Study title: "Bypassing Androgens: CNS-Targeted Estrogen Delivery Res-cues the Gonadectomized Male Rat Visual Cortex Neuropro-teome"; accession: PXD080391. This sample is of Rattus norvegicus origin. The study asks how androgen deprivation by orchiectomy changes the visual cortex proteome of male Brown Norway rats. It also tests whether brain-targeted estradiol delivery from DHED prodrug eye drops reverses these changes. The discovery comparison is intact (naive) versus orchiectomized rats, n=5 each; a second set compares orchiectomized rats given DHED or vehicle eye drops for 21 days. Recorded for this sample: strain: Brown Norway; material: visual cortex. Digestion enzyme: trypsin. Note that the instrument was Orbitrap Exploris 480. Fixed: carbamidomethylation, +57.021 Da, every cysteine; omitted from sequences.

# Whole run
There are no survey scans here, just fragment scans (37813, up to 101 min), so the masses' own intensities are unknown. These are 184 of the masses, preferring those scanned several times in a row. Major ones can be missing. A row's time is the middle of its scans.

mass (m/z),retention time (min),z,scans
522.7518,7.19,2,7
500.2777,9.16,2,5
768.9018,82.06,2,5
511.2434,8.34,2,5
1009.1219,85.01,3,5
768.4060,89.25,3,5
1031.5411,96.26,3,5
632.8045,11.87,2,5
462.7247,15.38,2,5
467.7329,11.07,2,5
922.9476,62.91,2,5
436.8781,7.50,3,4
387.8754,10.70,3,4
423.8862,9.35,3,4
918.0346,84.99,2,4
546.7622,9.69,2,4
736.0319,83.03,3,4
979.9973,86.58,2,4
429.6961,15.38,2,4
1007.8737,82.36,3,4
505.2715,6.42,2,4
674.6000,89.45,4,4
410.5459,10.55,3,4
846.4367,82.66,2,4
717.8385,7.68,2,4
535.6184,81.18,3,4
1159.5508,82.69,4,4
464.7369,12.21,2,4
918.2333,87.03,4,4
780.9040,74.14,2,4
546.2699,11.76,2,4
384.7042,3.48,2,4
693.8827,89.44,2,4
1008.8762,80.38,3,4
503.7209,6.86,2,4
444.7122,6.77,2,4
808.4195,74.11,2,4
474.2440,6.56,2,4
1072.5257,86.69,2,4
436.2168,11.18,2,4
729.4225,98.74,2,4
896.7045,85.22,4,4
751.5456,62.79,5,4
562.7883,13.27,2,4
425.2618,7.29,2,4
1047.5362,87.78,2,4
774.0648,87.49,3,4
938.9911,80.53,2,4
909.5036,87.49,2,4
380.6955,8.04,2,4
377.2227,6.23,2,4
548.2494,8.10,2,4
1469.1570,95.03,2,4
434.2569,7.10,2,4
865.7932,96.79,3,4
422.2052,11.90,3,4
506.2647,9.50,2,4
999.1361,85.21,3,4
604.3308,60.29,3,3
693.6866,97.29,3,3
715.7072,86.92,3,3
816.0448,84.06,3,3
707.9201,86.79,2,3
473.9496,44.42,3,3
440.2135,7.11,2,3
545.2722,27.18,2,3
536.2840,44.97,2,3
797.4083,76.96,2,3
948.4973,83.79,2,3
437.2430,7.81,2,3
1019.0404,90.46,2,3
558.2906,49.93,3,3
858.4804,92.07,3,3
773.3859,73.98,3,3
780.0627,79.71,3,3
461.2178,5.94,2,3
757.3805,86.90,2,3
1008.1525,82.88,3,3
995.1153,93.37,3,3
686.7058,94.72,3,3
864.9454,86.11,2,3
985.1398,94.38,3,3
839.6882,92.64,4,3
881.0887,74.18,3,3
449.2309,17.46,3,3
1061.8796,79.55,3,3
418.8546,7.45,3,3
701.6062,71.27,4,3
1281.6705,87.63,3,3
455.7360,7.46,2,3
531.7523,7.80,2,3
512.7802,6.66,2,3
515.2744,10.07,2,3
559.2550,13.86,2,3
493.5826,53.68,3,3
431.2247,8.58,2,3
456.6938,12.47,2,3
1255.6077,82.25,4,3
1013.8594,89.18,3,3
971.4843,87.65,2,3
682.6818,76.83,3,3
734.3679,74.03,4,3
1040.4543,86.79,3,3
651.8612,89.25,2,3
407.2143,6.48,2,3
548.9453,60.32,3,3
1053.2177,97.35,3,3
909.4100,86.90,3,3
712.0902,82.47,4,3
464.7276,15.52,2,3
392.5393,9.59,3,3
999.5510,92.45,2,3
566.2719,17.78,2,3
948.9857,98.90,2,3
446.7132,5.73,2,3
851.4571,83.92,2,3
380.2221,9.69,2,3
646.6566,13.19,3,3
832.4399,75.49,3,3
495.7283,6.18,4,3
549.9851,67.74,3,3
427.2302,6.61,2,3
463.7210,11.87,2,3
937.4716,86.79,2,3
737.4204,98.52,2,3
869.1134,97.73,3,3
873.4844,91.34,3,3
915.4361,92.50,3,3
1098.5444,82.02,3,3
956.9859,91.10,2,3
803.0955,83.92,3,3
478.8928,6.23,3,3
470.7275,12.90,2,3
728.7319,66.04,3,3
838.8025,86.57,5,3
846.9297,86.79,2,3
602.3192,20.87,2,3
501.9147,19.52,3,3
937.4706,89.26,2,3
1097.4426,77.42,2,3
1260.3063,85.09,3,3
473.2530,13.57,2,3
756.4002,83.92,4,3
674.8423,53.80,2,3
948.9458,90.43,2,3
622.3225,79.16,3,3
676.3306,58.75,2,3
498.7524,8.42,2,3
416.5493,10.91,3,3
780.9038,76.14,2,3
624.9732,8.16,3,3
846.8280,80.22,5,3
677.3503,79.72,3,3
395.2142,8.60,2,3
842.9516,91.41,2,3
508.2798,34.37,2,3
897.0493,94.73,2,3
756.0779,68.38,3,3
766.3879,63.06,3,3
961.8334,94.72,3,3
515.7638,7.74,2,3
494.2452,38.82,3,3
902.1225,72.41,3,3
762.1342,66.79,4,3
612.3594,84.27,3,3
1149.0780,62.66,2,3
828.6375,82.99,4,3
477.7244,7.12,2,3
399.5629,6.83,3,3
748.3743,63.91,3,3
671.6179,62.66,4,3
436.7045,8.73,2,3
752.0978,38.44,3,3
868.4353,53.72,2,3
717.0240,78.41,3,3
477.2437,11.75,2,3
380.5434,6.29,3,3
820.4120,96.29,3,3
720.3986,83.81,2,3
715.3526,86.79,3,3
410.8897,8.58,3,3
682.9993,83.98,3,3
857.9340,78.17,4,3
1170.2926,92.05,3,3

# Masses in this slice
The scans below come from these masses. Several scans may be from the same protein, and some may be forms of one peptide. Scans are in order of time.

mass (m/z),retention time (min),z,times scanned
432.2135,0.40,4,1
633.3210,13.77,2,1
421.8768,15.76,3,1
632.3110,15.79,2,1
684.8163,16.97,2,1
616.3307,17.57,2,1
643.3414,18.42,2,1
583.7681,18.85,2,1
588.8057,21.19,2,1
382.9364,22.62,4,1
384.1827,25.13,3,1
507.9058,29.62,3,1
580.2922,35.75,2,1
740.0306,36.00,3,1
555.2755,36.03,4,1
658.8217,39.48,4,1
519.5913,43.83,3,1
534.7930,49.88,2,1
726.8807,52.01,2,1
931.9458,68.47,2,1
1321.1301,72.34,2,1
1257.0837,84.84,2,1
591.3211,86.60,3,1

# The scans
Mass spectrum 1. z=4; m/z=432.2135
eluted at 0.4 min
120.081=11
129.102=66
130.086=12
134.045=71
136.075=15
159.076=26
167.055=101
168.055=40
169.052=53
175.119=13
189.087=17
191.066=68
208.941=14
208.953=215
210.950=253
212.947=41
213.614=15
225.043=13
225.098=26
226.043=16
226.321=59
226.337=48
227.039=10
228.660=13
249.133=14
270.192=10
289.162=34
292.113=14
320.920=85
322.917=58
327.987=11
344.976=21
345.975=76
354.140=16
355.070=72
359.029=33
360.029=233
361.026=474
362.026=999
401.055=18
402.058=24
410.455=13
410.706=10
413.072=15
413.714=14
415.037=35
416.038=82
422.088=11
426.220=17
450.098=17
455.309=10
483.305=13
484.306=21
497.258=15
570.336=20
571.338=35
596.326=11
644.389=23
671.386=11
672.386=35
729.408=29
Peptide: SHEVKAEGYEVAHGGR (very likely)
Peak identities: imm Y at 136.075 | y1 at 175.119 | y4^2 at 213.614 | b2 at 225.098 | y5^2 at 249.133 | y3 at 289.162 | b3 at 354.140 | y15^4 at 410.455 | y15^4+i at 410.706 | y4 at 426.220 | y5 at 497.258 | y6 at 596.326

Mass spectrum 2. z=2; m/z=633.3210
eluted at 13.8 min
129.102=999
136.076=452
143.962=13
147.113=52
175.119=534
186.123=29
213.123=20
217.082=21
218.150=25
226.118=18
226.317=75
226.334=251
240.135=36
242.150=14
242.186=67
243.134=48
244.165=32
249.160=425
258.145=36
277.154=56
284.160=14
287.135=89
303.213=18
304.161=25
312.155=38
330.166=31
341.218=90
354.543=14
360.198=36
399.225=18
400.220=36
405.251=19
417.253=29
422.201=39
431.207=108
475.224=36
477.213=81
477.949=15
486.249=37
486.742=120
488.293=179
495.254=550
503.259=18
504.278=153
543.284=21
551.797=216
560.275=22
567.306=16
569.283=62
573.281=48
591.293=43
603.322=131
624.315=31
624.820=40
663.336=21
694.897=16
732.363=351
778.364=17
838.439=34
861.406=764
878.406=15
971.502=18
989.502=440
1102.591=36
Peptide: no confident match

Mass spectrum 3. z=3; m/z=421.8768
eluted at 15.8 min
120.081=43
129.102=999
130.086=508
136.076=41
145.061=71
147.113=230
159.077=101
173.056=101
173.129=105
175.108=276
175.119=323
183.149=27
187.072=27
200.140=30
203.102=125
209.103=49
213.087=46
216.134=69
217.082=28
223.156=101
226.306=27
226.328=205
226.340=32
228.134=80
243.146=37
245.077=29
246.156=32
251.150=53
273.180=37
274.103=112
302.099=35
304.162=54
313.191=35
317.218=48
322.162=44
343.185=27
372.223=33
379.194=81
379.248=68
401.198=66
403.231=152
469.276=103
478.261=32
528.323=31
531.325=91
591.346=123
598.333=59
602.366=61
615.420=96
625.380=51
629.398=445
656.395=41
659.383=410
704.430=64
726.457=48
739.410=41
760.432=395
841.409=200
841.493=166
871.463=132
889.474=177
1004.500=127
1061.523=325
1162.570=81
Peptide: TTGDETGAKVER (near certain)
Peak identities: a2 at 175.108 | y1 at 175.119 | b2 at 203.102 | int. TGD at 274.103 | int. GDE at 302.099 | y2 at 304.162 | y3 at 403.231 | y4 at 531.325 | y5 at 602.366 | y6 at 659.383 | y7 at 760.432 | y8-18 at 871.463 | y8 at 889.474 | y9 at 1004.500 | y10 at 1061.523 | y11 at 1162.570

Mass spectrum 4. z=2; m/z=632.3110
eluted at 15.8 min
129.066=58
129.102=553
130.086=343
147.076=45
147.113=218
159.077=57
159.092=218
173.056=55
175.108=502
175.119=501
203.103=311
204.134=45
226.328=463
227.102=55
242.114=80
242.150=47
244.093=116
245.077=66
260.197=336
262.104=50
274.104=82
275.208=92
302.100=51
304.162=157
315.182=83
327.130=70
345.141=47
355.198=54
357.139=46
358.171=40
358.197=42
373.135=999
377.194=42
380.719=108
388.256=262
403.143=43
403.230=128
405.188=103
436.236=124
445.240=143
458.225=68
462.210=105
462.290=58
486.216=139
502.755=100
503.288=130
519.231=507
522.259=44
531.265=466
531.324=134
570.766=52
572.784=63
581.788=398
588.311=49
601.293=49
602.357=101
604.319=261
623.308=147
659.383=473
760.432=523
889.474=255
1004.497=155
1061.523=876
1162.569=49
The same neutral mass as scan 3, in a different charge state and at about the same time. Shared peaks include scan 3's y4, y5, y6, y7, y8, y9, y10 and y11.
Peptide: TTGDETGAKVER (near certain)
Peak identities: int. GA at 129.066 | int. TG at 159.077 | int. GD at 173.056 | a2 at 175.108 | y1 at 175.119 | b2 at 203.103 | b3-18 at 242.114 | int. DE at 245.077 | int. TGD at 274.104 | int. GDE at 302.100 | y2 at 304.162 | b4-18 at 357.139 | y7^2 at 380.719 | int. TGDE at 403.143 | y3 at 403.230 | y8-18^2 at 436.236 | y8^2 at 445.240 | y9^2 at 502.755 | y10-18^2 at 522.259 | y10^2 at 531.265 | y4 at 531.324 | y11-18^2 at 572.784 | y11^2 at 581.788 | y5 at 602.357 | parent-18^2 at 623.308 | y6 at 659.383 | y7 at 760.432 | y8 at 889.474 | y9 at 1004.497 | y10 at 1061.523 | y11 at 1162.569

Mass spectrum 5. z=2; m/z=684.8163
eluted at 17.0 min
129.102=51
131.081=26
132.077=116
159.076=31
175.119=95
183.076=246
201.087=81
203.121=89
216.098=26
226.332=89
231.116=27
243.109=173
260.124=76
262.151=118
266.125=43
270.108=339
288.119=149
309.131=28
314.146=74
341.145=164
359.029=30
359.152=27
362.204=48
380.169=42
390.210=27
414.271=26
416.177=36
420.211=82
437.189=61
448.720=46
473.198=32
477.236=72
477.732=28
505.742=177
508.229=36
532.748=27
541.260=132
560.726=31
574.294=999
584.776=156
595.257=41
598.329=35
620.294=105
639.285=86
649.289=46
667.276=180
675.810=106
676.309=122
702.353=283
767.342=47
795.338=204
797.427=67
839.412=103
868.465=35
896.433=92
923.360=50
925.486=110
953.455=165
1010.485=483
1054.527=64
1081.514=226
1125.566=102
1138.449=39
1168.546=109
Peptide: (ac)-SASAGGGHQPSQSR (near certain)
Peak identities: int. AS-28 at 131.081 | int. AS at 159.076 | y1 at 175.119 | b2-18 at 183.076 | b2 at 201.087 | int. SQ at 216.098 | a3 at 260.124 | y2 at 262.151 | int. HQ at 266.125 | b3-18 at 270.108 | b3 at 288.119 | int. GGGH at 309.131 | b4-18 at 341.145 | b4 at 359.152 | int. GGHQ at 380.169 | y3 at 390.210 | b5 at 416.177 | y7^2 at 420.211 | y8^2 at 448.720 | b6 at 473.198 | y4 at 477.236 | y10^2 at 505.742 | y11-17^2 at 532.748 | y11^2 at 541.260 | y5 at 574.294 | y12^2 at 584.776 | y13^2 at 620.294 | a8 at 639.285 | b8 at 667.276 | parent-18^2 at 675.810 | parent-17^2 at 676.309 | y6 at 702.353 | a9 at 767.342 | b9 at 795.338 | y7 at 839.412 | y8 at 896.433 | y9 at 953.455 | y10 at 1010.485 | y11 at 1081.514 | y12 at 1168.546
Probable second peptide in the scan: NQAEGAGAAHVSAGK [z=2] - b2 at 243.109 | b3 at 314.146 | y4 at 362.204 | y6 at 598.329 | y9 at 797.427 | y10 at 868.465 | y11 at 925.486 | y12 at 1054.527 | y13 at 1125.566

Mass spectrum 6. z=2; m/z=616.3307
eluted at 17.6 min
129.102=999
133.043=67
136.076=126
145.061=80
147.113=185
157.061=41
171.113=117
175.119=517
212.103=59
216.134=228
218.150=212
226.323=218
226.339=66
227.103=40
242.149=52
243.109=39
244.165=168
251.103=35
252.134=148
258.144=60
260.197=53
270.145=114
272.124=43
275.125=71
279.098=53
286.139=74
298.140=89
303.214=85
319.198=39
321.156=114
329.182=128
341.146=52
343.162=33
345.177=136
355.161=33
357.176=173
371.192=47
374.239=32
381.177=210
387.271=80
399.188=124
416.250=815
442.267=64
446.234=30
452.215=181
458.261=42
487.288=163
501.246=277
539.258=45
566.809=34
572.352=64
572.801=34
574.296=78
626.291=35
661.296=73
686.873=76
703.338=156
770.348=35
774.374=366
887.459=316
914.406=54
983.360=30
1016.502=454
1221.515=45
Peptide: no peptide assigned

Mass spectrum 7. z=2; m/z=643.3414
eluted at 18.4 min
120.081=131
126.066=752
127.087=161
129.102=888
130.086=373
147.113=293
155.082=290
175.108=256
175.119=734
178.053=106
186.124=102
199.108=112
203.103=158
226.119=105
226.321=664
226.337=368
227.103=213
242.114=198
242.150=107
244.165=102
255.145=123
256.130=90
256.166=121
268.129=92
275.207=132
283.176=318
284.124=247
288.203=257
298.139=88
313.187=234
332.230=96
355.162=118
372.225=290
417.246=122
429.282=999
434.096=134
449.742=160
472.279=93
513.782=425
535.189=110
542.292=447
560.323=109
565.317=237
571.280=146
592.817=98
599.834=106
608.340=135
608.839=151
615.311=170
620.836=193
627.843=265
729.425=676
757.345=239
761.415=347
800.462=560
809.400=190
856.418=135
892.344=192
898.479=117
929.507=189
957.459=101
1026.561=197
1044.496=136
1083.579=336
Peptide: TTGPEASGGVPGKK (near certain)
Peak identities: y1-18 at 129.102 | y1-17 at 130.086 | y1 at 147.113 | a2 at 175.108 | b2 at 203.103 | b3-18 at 242.114 | int. TGP at 256.130 | y2 at 275.207 | int. PGK at 283.176 | int. GPE at 284.124 | int. PEA at 298.139 | y7-17^2 at 313.187 | y3 at 332.230 | int. GPEA at 355.162 | y4 at 429.282 | y11^2 at 513.782 | y12^2 at 542.292 | y13^2 at 592.817 | y8 at 729.425 | y9 at 800.462 | y10 at 929.507 | y11 at 1026.561 | y12 at 1083.579

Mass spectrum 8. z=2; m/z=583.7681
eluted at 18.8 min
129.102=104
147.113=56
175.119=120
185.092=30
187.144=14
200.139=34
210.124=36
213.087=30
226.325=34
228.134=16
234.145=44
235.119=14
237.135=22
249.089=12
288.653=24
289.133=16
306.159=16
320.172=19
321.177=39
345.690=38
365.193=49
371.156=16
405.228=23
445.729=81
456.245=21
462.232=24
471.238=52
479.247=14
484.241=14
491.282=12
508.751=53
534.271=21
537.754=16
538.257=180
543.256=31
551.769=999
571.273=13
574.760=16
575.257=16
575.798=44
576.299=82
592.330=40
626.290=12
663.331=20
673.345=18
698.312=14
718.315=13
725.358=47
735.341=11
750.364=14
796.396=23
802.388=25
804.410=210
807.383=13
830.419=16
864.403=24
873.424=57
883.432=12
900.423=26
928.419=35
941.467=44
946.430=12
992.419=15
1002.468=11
Peptide: M(ox)EAEREVMR (near certain)
Peak identities: y1 at 175.119 | b2-64 at 213.087 | a2 at 249.089 | y2-17 at 289.133 | y2 at 306.159 | y5^2 at 345.690 | y3 at 405.228 | y7^2 at 445.729 | y4 at 534.271 | parent-64^2 at 551.769 | parent-18^2 at 574.760 | parent-17^2 at 575.257 | y5-17 at 673.345 | b6-64 at 698.312 | y6-17 at 802.388 | y7-17 at 873.424 | b8-64 at 928.419 | b8 at 992.419 | y8-17 at 1002.468
Probable second peptide in the scan: VQRPEDASGGSSPSGTSK [z=3] - y1 at 147.113 | b2 at 228.134 | y2 at 234.145 | y5 at 479.247 | y6 at 576.299 | y7 at 663.331 | b6 at 725.358 | y8 at 750.364 | b7 at 796.396 | y9 at 807.383 | y10 at 864.403 | b8 at 883.432

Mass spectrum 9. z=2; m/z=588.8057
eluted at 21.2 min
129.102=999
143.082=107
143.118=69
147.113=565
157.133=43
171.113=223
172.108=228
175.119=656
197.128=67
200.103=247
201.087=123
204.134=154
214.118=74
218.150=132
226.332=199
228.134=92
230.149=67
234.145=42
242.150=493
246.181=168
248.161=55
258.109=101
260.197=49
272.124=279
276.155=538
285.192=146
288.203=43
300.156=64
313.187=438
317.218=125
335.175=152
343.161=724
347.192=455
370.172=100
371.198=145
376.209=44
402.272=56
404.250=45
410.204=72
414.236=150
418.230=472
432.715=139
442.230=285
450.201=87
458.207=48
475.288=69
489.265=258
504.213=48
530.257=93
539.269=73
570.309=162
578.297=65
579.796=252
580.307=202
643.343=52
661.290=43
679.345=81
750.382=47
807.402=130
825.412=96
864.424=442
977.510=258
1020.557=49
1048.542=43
Peptide: QALGGATKDMGK (near certain)
Peak identities: y1-18 at 129.102 | y1 at 147.113 | a2 at 172.108 | b2 at 200.103 | y2 at 204.134 | int. LGG at 228.134 | int. ALG at 242.150 | a3 at 285.192 | b3 at 313.187 | y3 at 335.175 | b5-17 at 410.204 | y9^2 at 432.715 | y4 at 450.201 | y5 at 578.297 | parent-18^2 at 579.796 | y6 at 679.345 | y7 at 750.382 | y8 at 807.402 | b9-17 at 825.412 | y9 at 864.424 | y10 at 977.510 | y11 at 1048.542

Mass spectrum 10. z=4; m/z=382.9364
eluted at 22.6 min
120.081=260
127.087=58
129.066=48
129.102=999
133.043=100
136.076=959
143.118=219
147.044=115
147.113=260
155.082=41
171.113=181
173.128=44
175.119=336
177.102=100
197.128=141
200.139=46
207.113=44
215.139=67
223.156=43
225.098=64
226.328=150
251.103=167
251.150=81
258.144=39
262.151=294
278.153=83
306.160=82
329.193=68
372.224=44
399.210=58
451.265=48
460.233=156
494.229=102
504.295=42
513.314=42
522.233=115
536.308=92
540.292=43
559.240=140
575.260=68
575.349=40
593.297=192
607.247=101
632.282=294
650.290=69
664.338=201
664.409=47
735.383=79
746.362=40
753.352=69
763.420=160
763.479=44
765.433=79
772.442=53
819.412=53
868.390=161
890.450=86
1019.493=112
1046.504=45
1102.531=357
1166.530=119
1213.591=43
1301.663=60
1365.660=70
Peptide: YAKM(ox)EAEREVMR (near certain)
Peak identities: imm Y at 136.076 | y1 at 175.119 | a2 at 207.113 | y2 at 306.160 | y9-17^2 at 575.260 | y6 at 819.412 | y7 at 890.450 | y8 at 1019.493 | y9-64 at 1102.531 | y9 at 1166.530 | y11-64 at 1301.663 | y11 at 1365.660

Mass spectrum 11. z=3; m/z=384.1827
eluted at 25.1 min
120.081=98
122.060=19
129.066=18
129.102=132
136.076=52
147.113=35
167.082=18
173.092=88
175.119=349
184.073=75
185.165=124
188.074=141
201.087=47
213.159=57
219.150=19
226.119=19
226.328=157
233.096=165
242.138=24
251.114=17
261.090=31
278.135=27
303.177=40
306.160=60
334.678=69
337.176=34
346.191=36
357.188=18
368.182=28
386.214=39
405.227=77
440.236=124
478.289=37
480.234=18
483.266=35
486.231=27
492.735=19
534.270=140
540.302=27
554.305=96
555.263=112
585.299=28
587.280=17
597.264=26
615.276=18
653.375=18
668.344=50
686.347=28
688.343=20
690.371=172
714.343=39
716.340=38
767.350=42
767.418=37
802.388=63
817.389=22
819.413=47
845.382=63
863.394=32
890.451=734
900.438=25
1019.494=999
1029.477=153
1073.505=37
Against scan 8, this peptide measures about 16.00 Da lighter. Shared peaks include that scan's y1, y2, y3 and y4.
Peptide: MEAEREVMR (near certain)
Peak identities: int. EA-28 at 173.092 | y1 at 175.119 | int. EA at 201.087 | a2 at 233.096 | b2 at 261.090 | y2 at 306.160 | y5-17^2 at 337.176 | int. AER at 357.188 | y3 at 405.227 | int. EAER at 486.231 | y4 at 534.270 | y5 at 690.371 | y6-17 at 802.388 | a7 at 817.389 | y6 at 819.413 | b7 at 845.382 | y7 at 890.451 | y8 at 1019.494
Probable second peptide in the scan: IVAPPGGR [z=2] - b2 at 213.159 | y4 at 386.214 | y5 at 483.266 | y6 at 554.305 | y7 at 653.375

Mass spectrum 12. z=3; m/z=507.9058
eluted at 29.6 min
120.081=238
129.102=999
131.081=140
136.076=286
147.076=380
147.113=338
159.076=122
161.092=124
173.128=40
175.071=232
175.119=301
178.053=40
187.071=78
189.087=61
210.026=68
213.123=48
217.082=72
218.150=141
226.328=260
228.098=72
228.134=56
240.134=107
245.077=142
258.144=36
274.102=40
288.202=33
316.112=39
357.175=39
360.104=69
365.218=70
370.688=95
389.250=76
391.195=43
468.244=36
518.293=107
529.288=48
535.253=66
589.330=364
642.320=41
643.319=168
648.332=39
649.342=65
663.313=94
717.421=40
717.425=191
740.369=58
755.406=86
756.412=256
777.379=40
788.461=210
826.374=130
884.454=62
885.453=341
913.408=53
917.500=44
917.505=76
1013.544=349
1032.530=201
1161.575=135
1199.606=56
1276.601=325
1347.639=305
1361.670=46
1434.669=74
Peptide: TSEHCEKEKASSK at M+1 (long shot); SSKENAEQEKDTR (long shot)
The evidence is split between these peptides.
Peak identities for the first candidate: y1-18 at 129.102 | y1 at 147.113 | y3^2 at 161.092 | b2 at 189.087 | b4^2 at 228.098
Probable second peptide in the scan: KELNYFAK [z=2] - y2 at 218.150 | b2 at 258.144 | y3 at 365.218 | b5 at 648.332 | y6 at 755.406 | y7 at 884.454

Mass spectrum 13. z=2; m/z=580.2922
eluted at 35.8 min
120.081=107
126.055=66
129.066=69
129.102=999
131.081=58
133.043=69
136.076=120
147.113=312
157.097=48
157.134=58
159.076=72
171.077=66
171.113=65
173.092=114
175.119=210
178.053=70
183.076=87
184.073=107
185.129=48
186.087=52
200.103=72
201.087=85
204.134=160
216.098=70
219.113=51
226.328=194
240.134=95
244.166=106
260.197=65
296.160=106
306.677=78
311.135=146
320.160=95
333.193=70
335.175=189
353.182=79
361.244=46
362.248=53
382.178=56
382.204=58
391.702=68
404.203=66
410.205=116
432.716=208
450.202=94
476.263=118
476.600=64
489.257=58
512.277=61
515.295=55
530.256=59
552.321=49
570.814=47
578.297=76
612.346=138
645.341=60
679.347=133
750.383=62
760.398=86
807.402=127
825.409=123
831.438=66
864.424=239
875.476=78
Against scan 9, the neutral mass is about 17.03 Da lighter. Recurring here: that scan's y3, y4, y5, y6, y7, y8, y9 and y9^2. Moved by the same mass: that scan's b2 to 183.076, b3 to 296.160.
Peptide: (pyro)-QALGGATKDMGK (near certain)
Peak identities: y1-18 at 129.102 | y1 at 147.113 | b2 at 183.076 | int. GGA at 186.087 | y2 at 204.134 | b3 at 296.160 | y3 at 335.175 | b4 at 353.182 | y8^2 at 404.203 | b5 at 410.205 | y9^2 at 432.716 | y4 at 450.202 | y10^2 at 489.257 | y5 at 578.297 | y6 at 679.347 | y7 at 750.383 | y8 at 807.402 | b9 at 825.409 | y9 at 864.424

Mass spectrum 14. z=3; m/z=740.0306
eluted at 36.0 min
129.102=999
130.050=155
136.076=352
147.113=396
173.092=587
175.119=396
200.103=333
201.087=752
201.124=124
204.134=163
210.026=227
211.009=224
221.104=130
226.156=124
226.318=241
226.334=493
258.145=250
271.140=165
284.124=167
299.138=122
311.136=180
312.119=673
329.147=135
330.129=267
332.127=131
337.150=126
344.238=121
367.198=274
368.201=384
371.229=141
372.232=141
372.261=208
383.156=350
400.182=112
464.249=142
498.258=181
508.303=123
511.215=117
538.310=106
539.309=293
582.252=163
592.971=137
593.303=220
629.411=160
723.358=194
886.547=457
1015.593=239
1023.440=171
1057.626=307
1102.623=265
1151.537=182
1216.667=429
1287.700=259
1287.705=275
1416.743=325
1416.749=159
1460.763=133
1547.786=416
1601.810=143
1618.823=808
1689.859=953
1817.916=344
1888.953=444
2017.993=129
Peptide: EAEAQAAMEANSEGSLTRPKK (near certain)
Peak identities: y1-18 at 129.102 | y1 at 147.113 | a2 at 173.092 | int. AQ at 200.103 | b2 at 201.087 | int. SL at 201.124 | int. PK at 226.156 | int. GSL at 258.145 | int. AQA at 271.140 | int. EAQ-18 at 311.136 | b3-18 at 312.119 | int. EAQ at 329.147 | b3 at 330.129 | int. AME at 332.127 | y3 at 372.261 | b4-18 at 383.156 | int. AEAQ at 400.182 | y9^2 at 508.303 | b5-18 at 511.215 | b6-18 at 582.252 | y5 at 629.411 | y8 at 886.547 | y9 at 1015.593 | y10 at 1102.623 | y11 at 1216.667 | y12 at 1287.700 | y13 at 1416.743 | y14 at 1547.786 | y15 at 1618.823 | y16 at 1689.859 | y17 at 1817.916 | y18 at 1888.953 | y19 at 2017.993

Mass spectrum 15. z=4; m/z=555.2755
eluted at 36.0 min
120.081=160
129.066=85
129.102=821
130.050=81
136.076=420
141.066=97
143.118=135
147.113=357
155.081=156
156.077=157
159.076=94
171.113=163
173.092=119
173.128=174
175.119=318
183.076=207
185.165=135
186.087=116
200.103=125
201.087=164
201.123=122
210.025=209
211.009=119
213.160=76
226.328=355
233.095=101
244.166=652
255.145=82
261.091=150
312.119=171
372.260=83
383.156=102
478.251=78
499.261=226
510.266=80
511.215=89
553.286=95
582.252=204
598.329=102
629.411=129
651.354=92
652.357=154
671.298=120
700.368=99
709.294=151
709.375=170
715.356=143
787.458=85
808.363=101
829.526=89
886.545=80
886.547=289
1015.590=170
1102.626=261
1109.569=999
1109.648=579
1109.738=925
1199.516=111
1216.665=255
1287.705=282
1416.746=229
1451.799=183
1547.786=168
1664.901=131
Same neutral mass as scan 14, in a different charge state and at about the same time. The peaks in common include scan 14's y5, y8, y9, y10, y11, y12, y13 and y14.
Peptide: EAEAQAAMEANSEGSLTRPKK (near certain)
Peak identities: y1-18 at 129.102 | y1 at 147.113 | a2 at 173.092 | b2-18 at 183.076 | b2 at 201.087 | b3-18 at 312.119 | y3 at 372.260 | b4-18 at 383.156 | b5-18 at 511.215 | b6-18 at 582.252 | y5 at 629.411 | b7 at 671.298 | y13-17^2 at 700.368 | y7 at 829.526 | y8 at 886.547 | y9 at 1015.590 | y10 at 1102.626 | y11 at 1216.665 | y12 at 1287.705 | y13 at 1416.746 | y14 at 1547.786

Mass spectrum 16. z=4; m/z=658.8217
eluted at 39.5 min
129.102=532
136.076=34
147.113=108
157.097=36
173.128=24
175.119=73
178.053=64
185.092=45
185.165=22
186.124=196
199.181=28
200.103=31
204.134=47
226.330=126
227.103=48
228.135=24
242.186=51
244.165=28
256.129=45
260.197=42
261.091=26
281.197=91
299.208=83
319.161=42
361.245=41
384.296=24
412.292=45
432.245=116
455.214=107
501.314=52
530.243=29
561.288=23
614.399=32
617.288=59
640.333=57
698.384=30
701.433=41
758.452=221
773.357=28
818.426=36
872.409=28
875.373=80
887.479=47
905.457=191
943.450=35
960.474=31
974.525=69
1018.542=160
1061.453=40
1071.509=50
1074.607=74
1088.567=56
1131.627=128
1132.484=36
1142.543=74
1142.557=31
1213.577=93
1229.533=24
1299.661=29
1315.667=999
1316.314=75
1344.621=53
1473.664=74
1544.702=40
Peptide: KEEREAEAQAAMEANSEGSLTRPK (near certain)
Peak identities: y1-18 at 129.102 | y1 at 147.113 | b3-18^2 at 185.092 | y2 at 244.165 | y4 at 501.314 | y5 at 614.399 | y6 at 701.433 | y7 at 758.452 | b7 at 872.409 | b8 at 943.450 | y9 at 974.525 | b9 at 1071.509 | y10 at 1088.567 | b10 at 1142.543 | b11 at 1213.577 | b12 at 1344.621 | b13 at 1473.664 | b14 at 1544.702
Probable second peptide in the scan: GKLLSNDEVTIK [z=2] - b2 at 186.124 | y2 at 260.197 | b3 at 299.208 | y3 at 361.245 | b4 at 412.292 | y7 at 818.426 | y8 at 905.457 | y9 at 1018.542 | y10 at 1131.627

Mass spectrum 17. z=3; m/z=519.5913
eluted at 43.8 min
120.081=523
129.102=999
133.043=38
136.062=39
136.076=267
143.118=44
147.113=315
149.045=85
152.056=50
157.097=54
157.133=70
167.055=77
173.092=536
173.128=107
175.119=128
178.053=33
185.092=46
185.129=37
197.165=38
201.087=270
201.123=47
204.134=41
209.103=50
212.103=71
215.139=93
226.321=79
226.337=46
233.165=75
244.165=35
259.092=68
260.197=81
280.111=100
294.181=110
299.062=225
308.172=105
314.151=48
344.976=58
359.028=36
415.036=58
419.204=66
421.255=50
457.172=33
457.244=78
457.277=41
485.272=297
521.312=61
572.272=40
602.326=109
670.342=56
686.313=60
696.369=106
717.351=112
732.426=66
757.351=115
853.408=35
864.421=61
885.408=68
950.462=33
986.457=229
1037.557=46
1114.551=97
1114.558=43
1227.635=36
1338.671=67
Peptide: AEELKTQANDYFK (near certain)
Peak identities: imm F at 120.081 | y1-18 at 129.102 | imm Y at 136.076 | y1 at 147.113 | a2 at 173.092 | b2 at 201.087 | y2 at 294.181 | y3 at 457.244 | y4 at 572.272 | y5 at 686.313 | y6 at 757.351 | y7 at 885.408 | y8 at 986.457 | y9 at 1114.551 | y10 at 1227.635 | y11-18 at 1338.671

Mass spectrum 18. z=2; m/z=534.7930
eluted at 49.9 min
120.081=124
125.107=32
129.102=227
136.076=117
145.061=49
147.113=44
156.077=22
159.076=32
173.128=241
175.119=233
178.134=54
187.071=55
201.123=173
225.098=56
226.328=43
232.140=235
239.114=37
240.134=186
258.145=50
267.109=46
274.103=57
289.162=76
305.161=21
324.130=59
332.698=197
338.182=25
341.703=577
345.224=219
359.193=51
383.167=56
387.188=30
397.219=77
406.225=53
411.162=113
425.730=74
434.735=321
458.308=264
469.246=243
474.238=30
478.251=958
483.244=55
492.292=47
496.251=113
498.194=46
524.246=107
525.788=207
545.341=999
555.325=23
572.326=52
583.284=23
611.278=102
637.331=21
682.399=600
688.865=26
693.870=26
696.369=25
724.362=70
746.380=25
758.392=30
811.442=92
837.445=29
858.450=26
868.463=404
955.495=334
Peptide: EKEHEKLR (likely)
Peak identities: y1 at 175.119 | b2-18 at 240.134 | b2 at 258.145 | y5-18^2 at 332.698 | y5^2 at 341.703 | a3 at 359.193 | b3 at 387.188 | y6-18^2 at 397.219 | y6^2 at 406.225 | a4 at 496.251 | b4 at 524.246 | parent-18^2 at 525.788 | y4 at 545.341 | y5 at 682.399 | y6 at 811.442

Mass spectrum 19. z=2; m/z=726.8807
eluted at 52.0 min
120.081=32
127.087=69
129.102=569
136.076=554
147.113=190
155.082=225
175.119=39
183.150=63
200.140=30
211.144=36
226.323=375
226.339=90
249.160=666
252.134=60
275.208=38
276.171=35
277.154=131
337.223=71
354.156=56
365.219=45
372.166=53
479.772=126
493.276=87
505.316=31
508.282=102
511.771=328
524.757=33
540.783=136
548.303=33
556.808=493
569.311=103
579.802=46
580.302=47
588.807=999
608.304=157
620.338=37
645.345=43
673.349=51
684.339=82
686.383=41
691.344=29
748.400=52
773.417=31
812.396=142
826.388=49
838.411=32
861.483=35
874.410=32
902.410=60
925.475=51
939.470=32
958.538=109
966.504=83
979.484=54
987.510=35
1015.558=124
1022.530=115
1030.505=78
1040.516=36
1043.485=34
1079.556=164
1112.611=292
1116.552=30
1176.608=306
Peptide: YLPGPLQDM(ox)FKK (near certain)
Peak identities: imm F at 120.081 | int. PG-28 at 127.087 | y1-18 at 129.102 | imm Y at 136.076 | y1 at 147.113 | int. PG at 155.082 | int. LP-28 at 183.150 | int. LP at 211.144 | a2 at 249.160 | int. PGP at 252.134 | y2 at 275.208 | int. FK at 276.171 | b2 at 277.154 | int. LPGP at 365.219 | y8-64^2 at 479.772 | int. PGPLQ at 493.276 | y4-64 at 505.316 | y8^2 at 511.771 | y10-64^2 at 556.808 | y4 at 569.311 | y10-18^2 at 579.802 | y10-18^2+i at 580.302 | y10^2 at 588.807 | int. PGPLQD at 608.304 | y5-64 at 620.338 | y11^2 at 645.345 | y5 at 684.339 | y6-64 at 748.400 | y6 at 812.396 | y7-64 at 861.483 | y7 at 925.475 | y8-64 at 958.538 | y9-64 at 1015.558 | y8 at 1022.530 | y9 at 1079.556 | y10-64 at 1112.611 | y10 at 1176.608

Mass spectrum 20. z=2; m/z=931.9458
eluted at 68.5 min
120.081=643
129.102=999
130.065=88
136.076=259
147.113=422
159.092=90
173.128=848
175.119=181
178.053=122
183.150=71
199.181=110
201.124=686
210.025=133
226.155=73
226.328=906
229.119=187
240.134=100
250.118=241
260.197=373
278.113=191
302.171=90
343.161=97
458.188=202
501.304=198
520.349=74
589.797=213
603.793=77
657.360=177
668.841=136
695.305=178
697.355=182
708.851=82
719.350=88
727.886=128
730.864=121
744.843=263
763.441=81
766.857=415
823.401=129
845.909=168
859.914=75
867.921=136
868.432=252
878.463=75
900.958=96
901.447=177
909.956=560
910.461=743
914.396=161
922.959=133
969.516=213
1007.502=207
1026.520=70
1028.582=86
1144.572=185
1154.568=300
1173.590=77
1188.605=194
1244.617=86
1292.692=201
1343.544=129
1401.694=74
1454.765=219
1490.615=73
Peptide: no confident match

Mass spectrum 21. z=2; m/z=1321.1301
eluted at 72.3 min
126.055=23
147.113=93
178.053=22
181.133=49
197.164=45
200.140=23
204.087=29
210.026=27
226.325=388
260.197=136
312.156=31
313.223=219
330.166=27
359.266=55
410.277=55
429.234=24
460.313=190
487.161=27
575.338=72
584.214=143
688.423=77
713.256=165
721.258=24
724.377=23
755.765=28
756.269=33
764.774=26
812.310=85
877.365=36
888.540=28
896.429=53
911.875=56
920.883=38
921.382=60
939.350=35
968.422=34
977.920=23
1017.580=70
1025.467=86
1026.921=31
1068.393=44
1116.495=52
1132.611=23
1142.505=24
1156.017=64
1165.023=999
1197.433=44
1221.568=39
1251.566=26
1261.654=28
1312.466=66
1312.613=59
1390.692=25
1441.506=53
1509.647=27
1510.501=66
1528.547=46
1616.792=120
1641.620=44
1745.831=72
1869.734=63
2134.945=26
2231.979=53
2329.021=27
Peptide: KAIPPGCGDEPEEEDESILDTVIK (near certain)
Peak identities: y1 at 147.113 | b2 at 200.140 | y2 at 260.197 | int. ESI-18 at 312.156 | b3 at 313.223 | int. ESI at 330.166 | y3 at 359.266 | b4 at 410.277 | int. SILD at 429.234 | y4 at 460.313 | int. PGCGD at 487.161 | y5 at 575.338 | int. PPGCGD at 584.214 | y6 at 688.423 | b7 at 724.377 | b16^2 at 877.365 | y8 at 888.540 | b9 at 896.429 | b17-18^2 at 911.875 | b17^2 at 920.883 | b17^2+i at 921.382 | b18-18^2 at 968.422 | y9 at 1017.580 | b10 at 1025.467 | y20^2 at 1116.495 | y10 at 1132.611 | y21-18^2 at 1156.017 | y21^2 at 1165.023 | y22^2 at 1221.568 | b12 at 1251.566 | y11 at 1261.654 | parent-17^2 at 1312.613 | y12 at 1390.692 | b14 at 1509.647 | y14 at 1616.792 | y15 at 1745.831 | y19 at 2134.945 | y20 at 2231.979 | y21 at 2329.021

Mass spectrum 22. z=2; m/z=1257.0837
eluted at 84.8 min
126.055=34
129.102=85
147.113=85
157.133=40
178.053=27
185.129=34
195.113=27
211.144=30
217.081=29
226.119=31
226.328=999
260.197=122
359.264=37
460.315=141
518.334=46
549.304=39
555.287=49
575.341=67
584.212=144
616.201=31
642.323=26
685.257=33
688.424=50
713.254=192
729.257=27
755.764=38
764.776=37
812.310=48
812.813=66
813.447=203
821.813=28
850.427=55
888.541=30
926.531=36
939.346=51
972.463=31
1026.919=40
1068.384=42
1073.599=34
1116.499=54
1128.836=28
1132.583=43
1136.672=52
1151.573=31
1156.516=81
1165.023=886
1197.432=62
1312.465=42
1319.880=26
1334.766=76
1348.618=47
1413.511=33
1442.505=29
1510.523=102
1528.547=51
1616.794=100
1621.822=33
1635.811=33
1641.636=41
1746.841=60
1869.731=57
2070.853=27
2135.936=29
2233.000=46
Against scan 21, this peptide measures about 128.09 Da lighter. The peaks in common include that scan's y3, y4, y5, y6, y8, y14, y20^2 and y21^2. Moved by the same mass: scan 21's b3 to 185.129 (b2 here).
Peptide: AIPPGCGDEPEEEDESILDTVIK (very likely)
Peak identities: y1-18 at 129.102 | y1 at 147.113 | a2 at 157.133 | b2 at 185.129 | y2 at 260.197 | y3 at 359.264 | y4 at 460.315 | y5 at 575.341 | int. PPGCGD at 584.212 | int. PGCGDE at 616.201 | y6 at 688.424 | int. PEEEDE at 729.257 | y8 at 888.541 | y20^2 at 1116.499 | y21-17^2 at 1156.516 | y21^2 at 1165.023 | y14 at 1616.794

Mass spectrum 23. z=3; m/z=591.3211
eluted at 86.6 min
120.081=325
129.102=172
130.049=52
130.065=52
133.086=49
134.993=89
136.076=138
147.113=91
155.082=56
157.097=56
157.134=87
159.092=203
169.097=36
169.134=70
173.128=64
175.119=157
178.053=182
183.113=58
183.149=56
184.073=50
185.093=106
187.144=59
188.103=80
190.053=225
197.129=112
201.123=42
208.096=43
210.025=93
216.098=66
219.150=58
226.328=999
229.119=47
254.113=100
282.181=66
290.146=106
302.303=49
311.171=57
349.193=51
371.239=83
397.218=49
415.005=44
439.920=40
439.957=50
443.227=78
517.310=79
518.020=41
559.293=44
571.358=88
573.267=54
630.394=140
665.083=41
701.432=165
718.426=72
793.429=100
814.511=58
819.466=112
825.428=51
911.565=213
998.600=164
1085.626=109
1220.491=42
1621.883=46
Peptide: NTLNPVWQTFSIPVR (near certain)
Peak identities: imm F at 120.081 | imm W at 159.092 | y1 at 175.119 | a2 at 188.103 | b2 at 216.098 | b3-18 at 311.171 | y3 at 371.239 | b4 at 443.227 | y5 at 571.358 | y6 at 718.426 | y7 at 819.466 | b7 at 825.428

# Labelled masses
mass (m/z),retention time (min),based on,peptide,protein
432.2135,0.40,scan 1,SHEVKAEGYEVAHGGR,Ppp5c
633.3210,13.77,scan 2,unknown,-
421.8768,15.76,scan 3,TTGDETGAKVER,Rps3a
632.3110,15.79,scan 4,TTGDETGAKVER,Rps3a
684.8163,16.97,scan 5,(ac)-SASAGGGHQPSQSR,Eif4ebp2
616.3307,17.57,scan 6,unknown,-
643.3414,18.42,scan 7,TTGPEASGGVPGKK,Cpne5
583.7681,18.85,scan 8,M(ox)EAEREVMR,Cplx1
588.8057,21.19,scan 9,QALGGATKDMGK,Cplx1 (or a close relative)
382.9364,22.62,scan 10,YAKM(ox)EAEREVMR,Cplx1
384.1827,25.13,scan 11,MEAEREVMR,Cplx1
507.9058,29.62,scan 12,TSEHCEKEKASSK at M+1 (only a guess),-
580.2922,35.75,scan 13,(pyro)-QALGGATKDMGK,Cplx1 (or a close relative)
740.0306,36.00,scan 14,EAEAQAAMEANSEGSLTRPKK,Cplx1
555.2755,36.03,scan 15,EAEAQAAMEANSEGSLTRPKK,Cplx1
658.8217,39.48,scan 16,KEEREAEAQAAMEANSEGSLTRPK,Cplx1
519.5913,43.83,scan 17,AEELKTQANDYFK,Ppp5c
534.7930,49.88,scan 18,EKEHEKLR (uncertain),-
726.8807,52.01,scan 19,YLPGPLQDM(ox)FKK,Cplx1 (or a close relative)
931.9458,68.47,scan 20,unknown,-
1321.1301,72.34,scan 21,KAIPPGCGDEPEEEDESILDTVIK,Cplx1
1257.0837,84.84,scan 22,AIPPGCGDEPEEEDESILDTVIK,Cplx1
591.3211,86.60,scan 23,NTLNPVWQTFSIPVR,Cpne5

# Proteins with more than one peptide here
- Scans 1 and 17: 2 peptides of Serine/threonine-protein phosphatase 5 (Ppp5c, P53042). These scans cover residues 28-40 and 426-441 of its 499 residues.
- Scans 7 and 23: 2 peptides of Copine-5 (Cpne5, A0A8I6A0U5). These scans cover residues 165-178 and 240-254 of its 610 residues.
- Scans 8, 9, 10, 11, 13, 14, 15, 16, 19, 21 and 22: 8 peptides of Complexin-1 (Cplx1, P63041). These scans cover residues 7-18, 52-63 and 75-134 of its 134 residues. 2 of the peptides could also come from a close relative.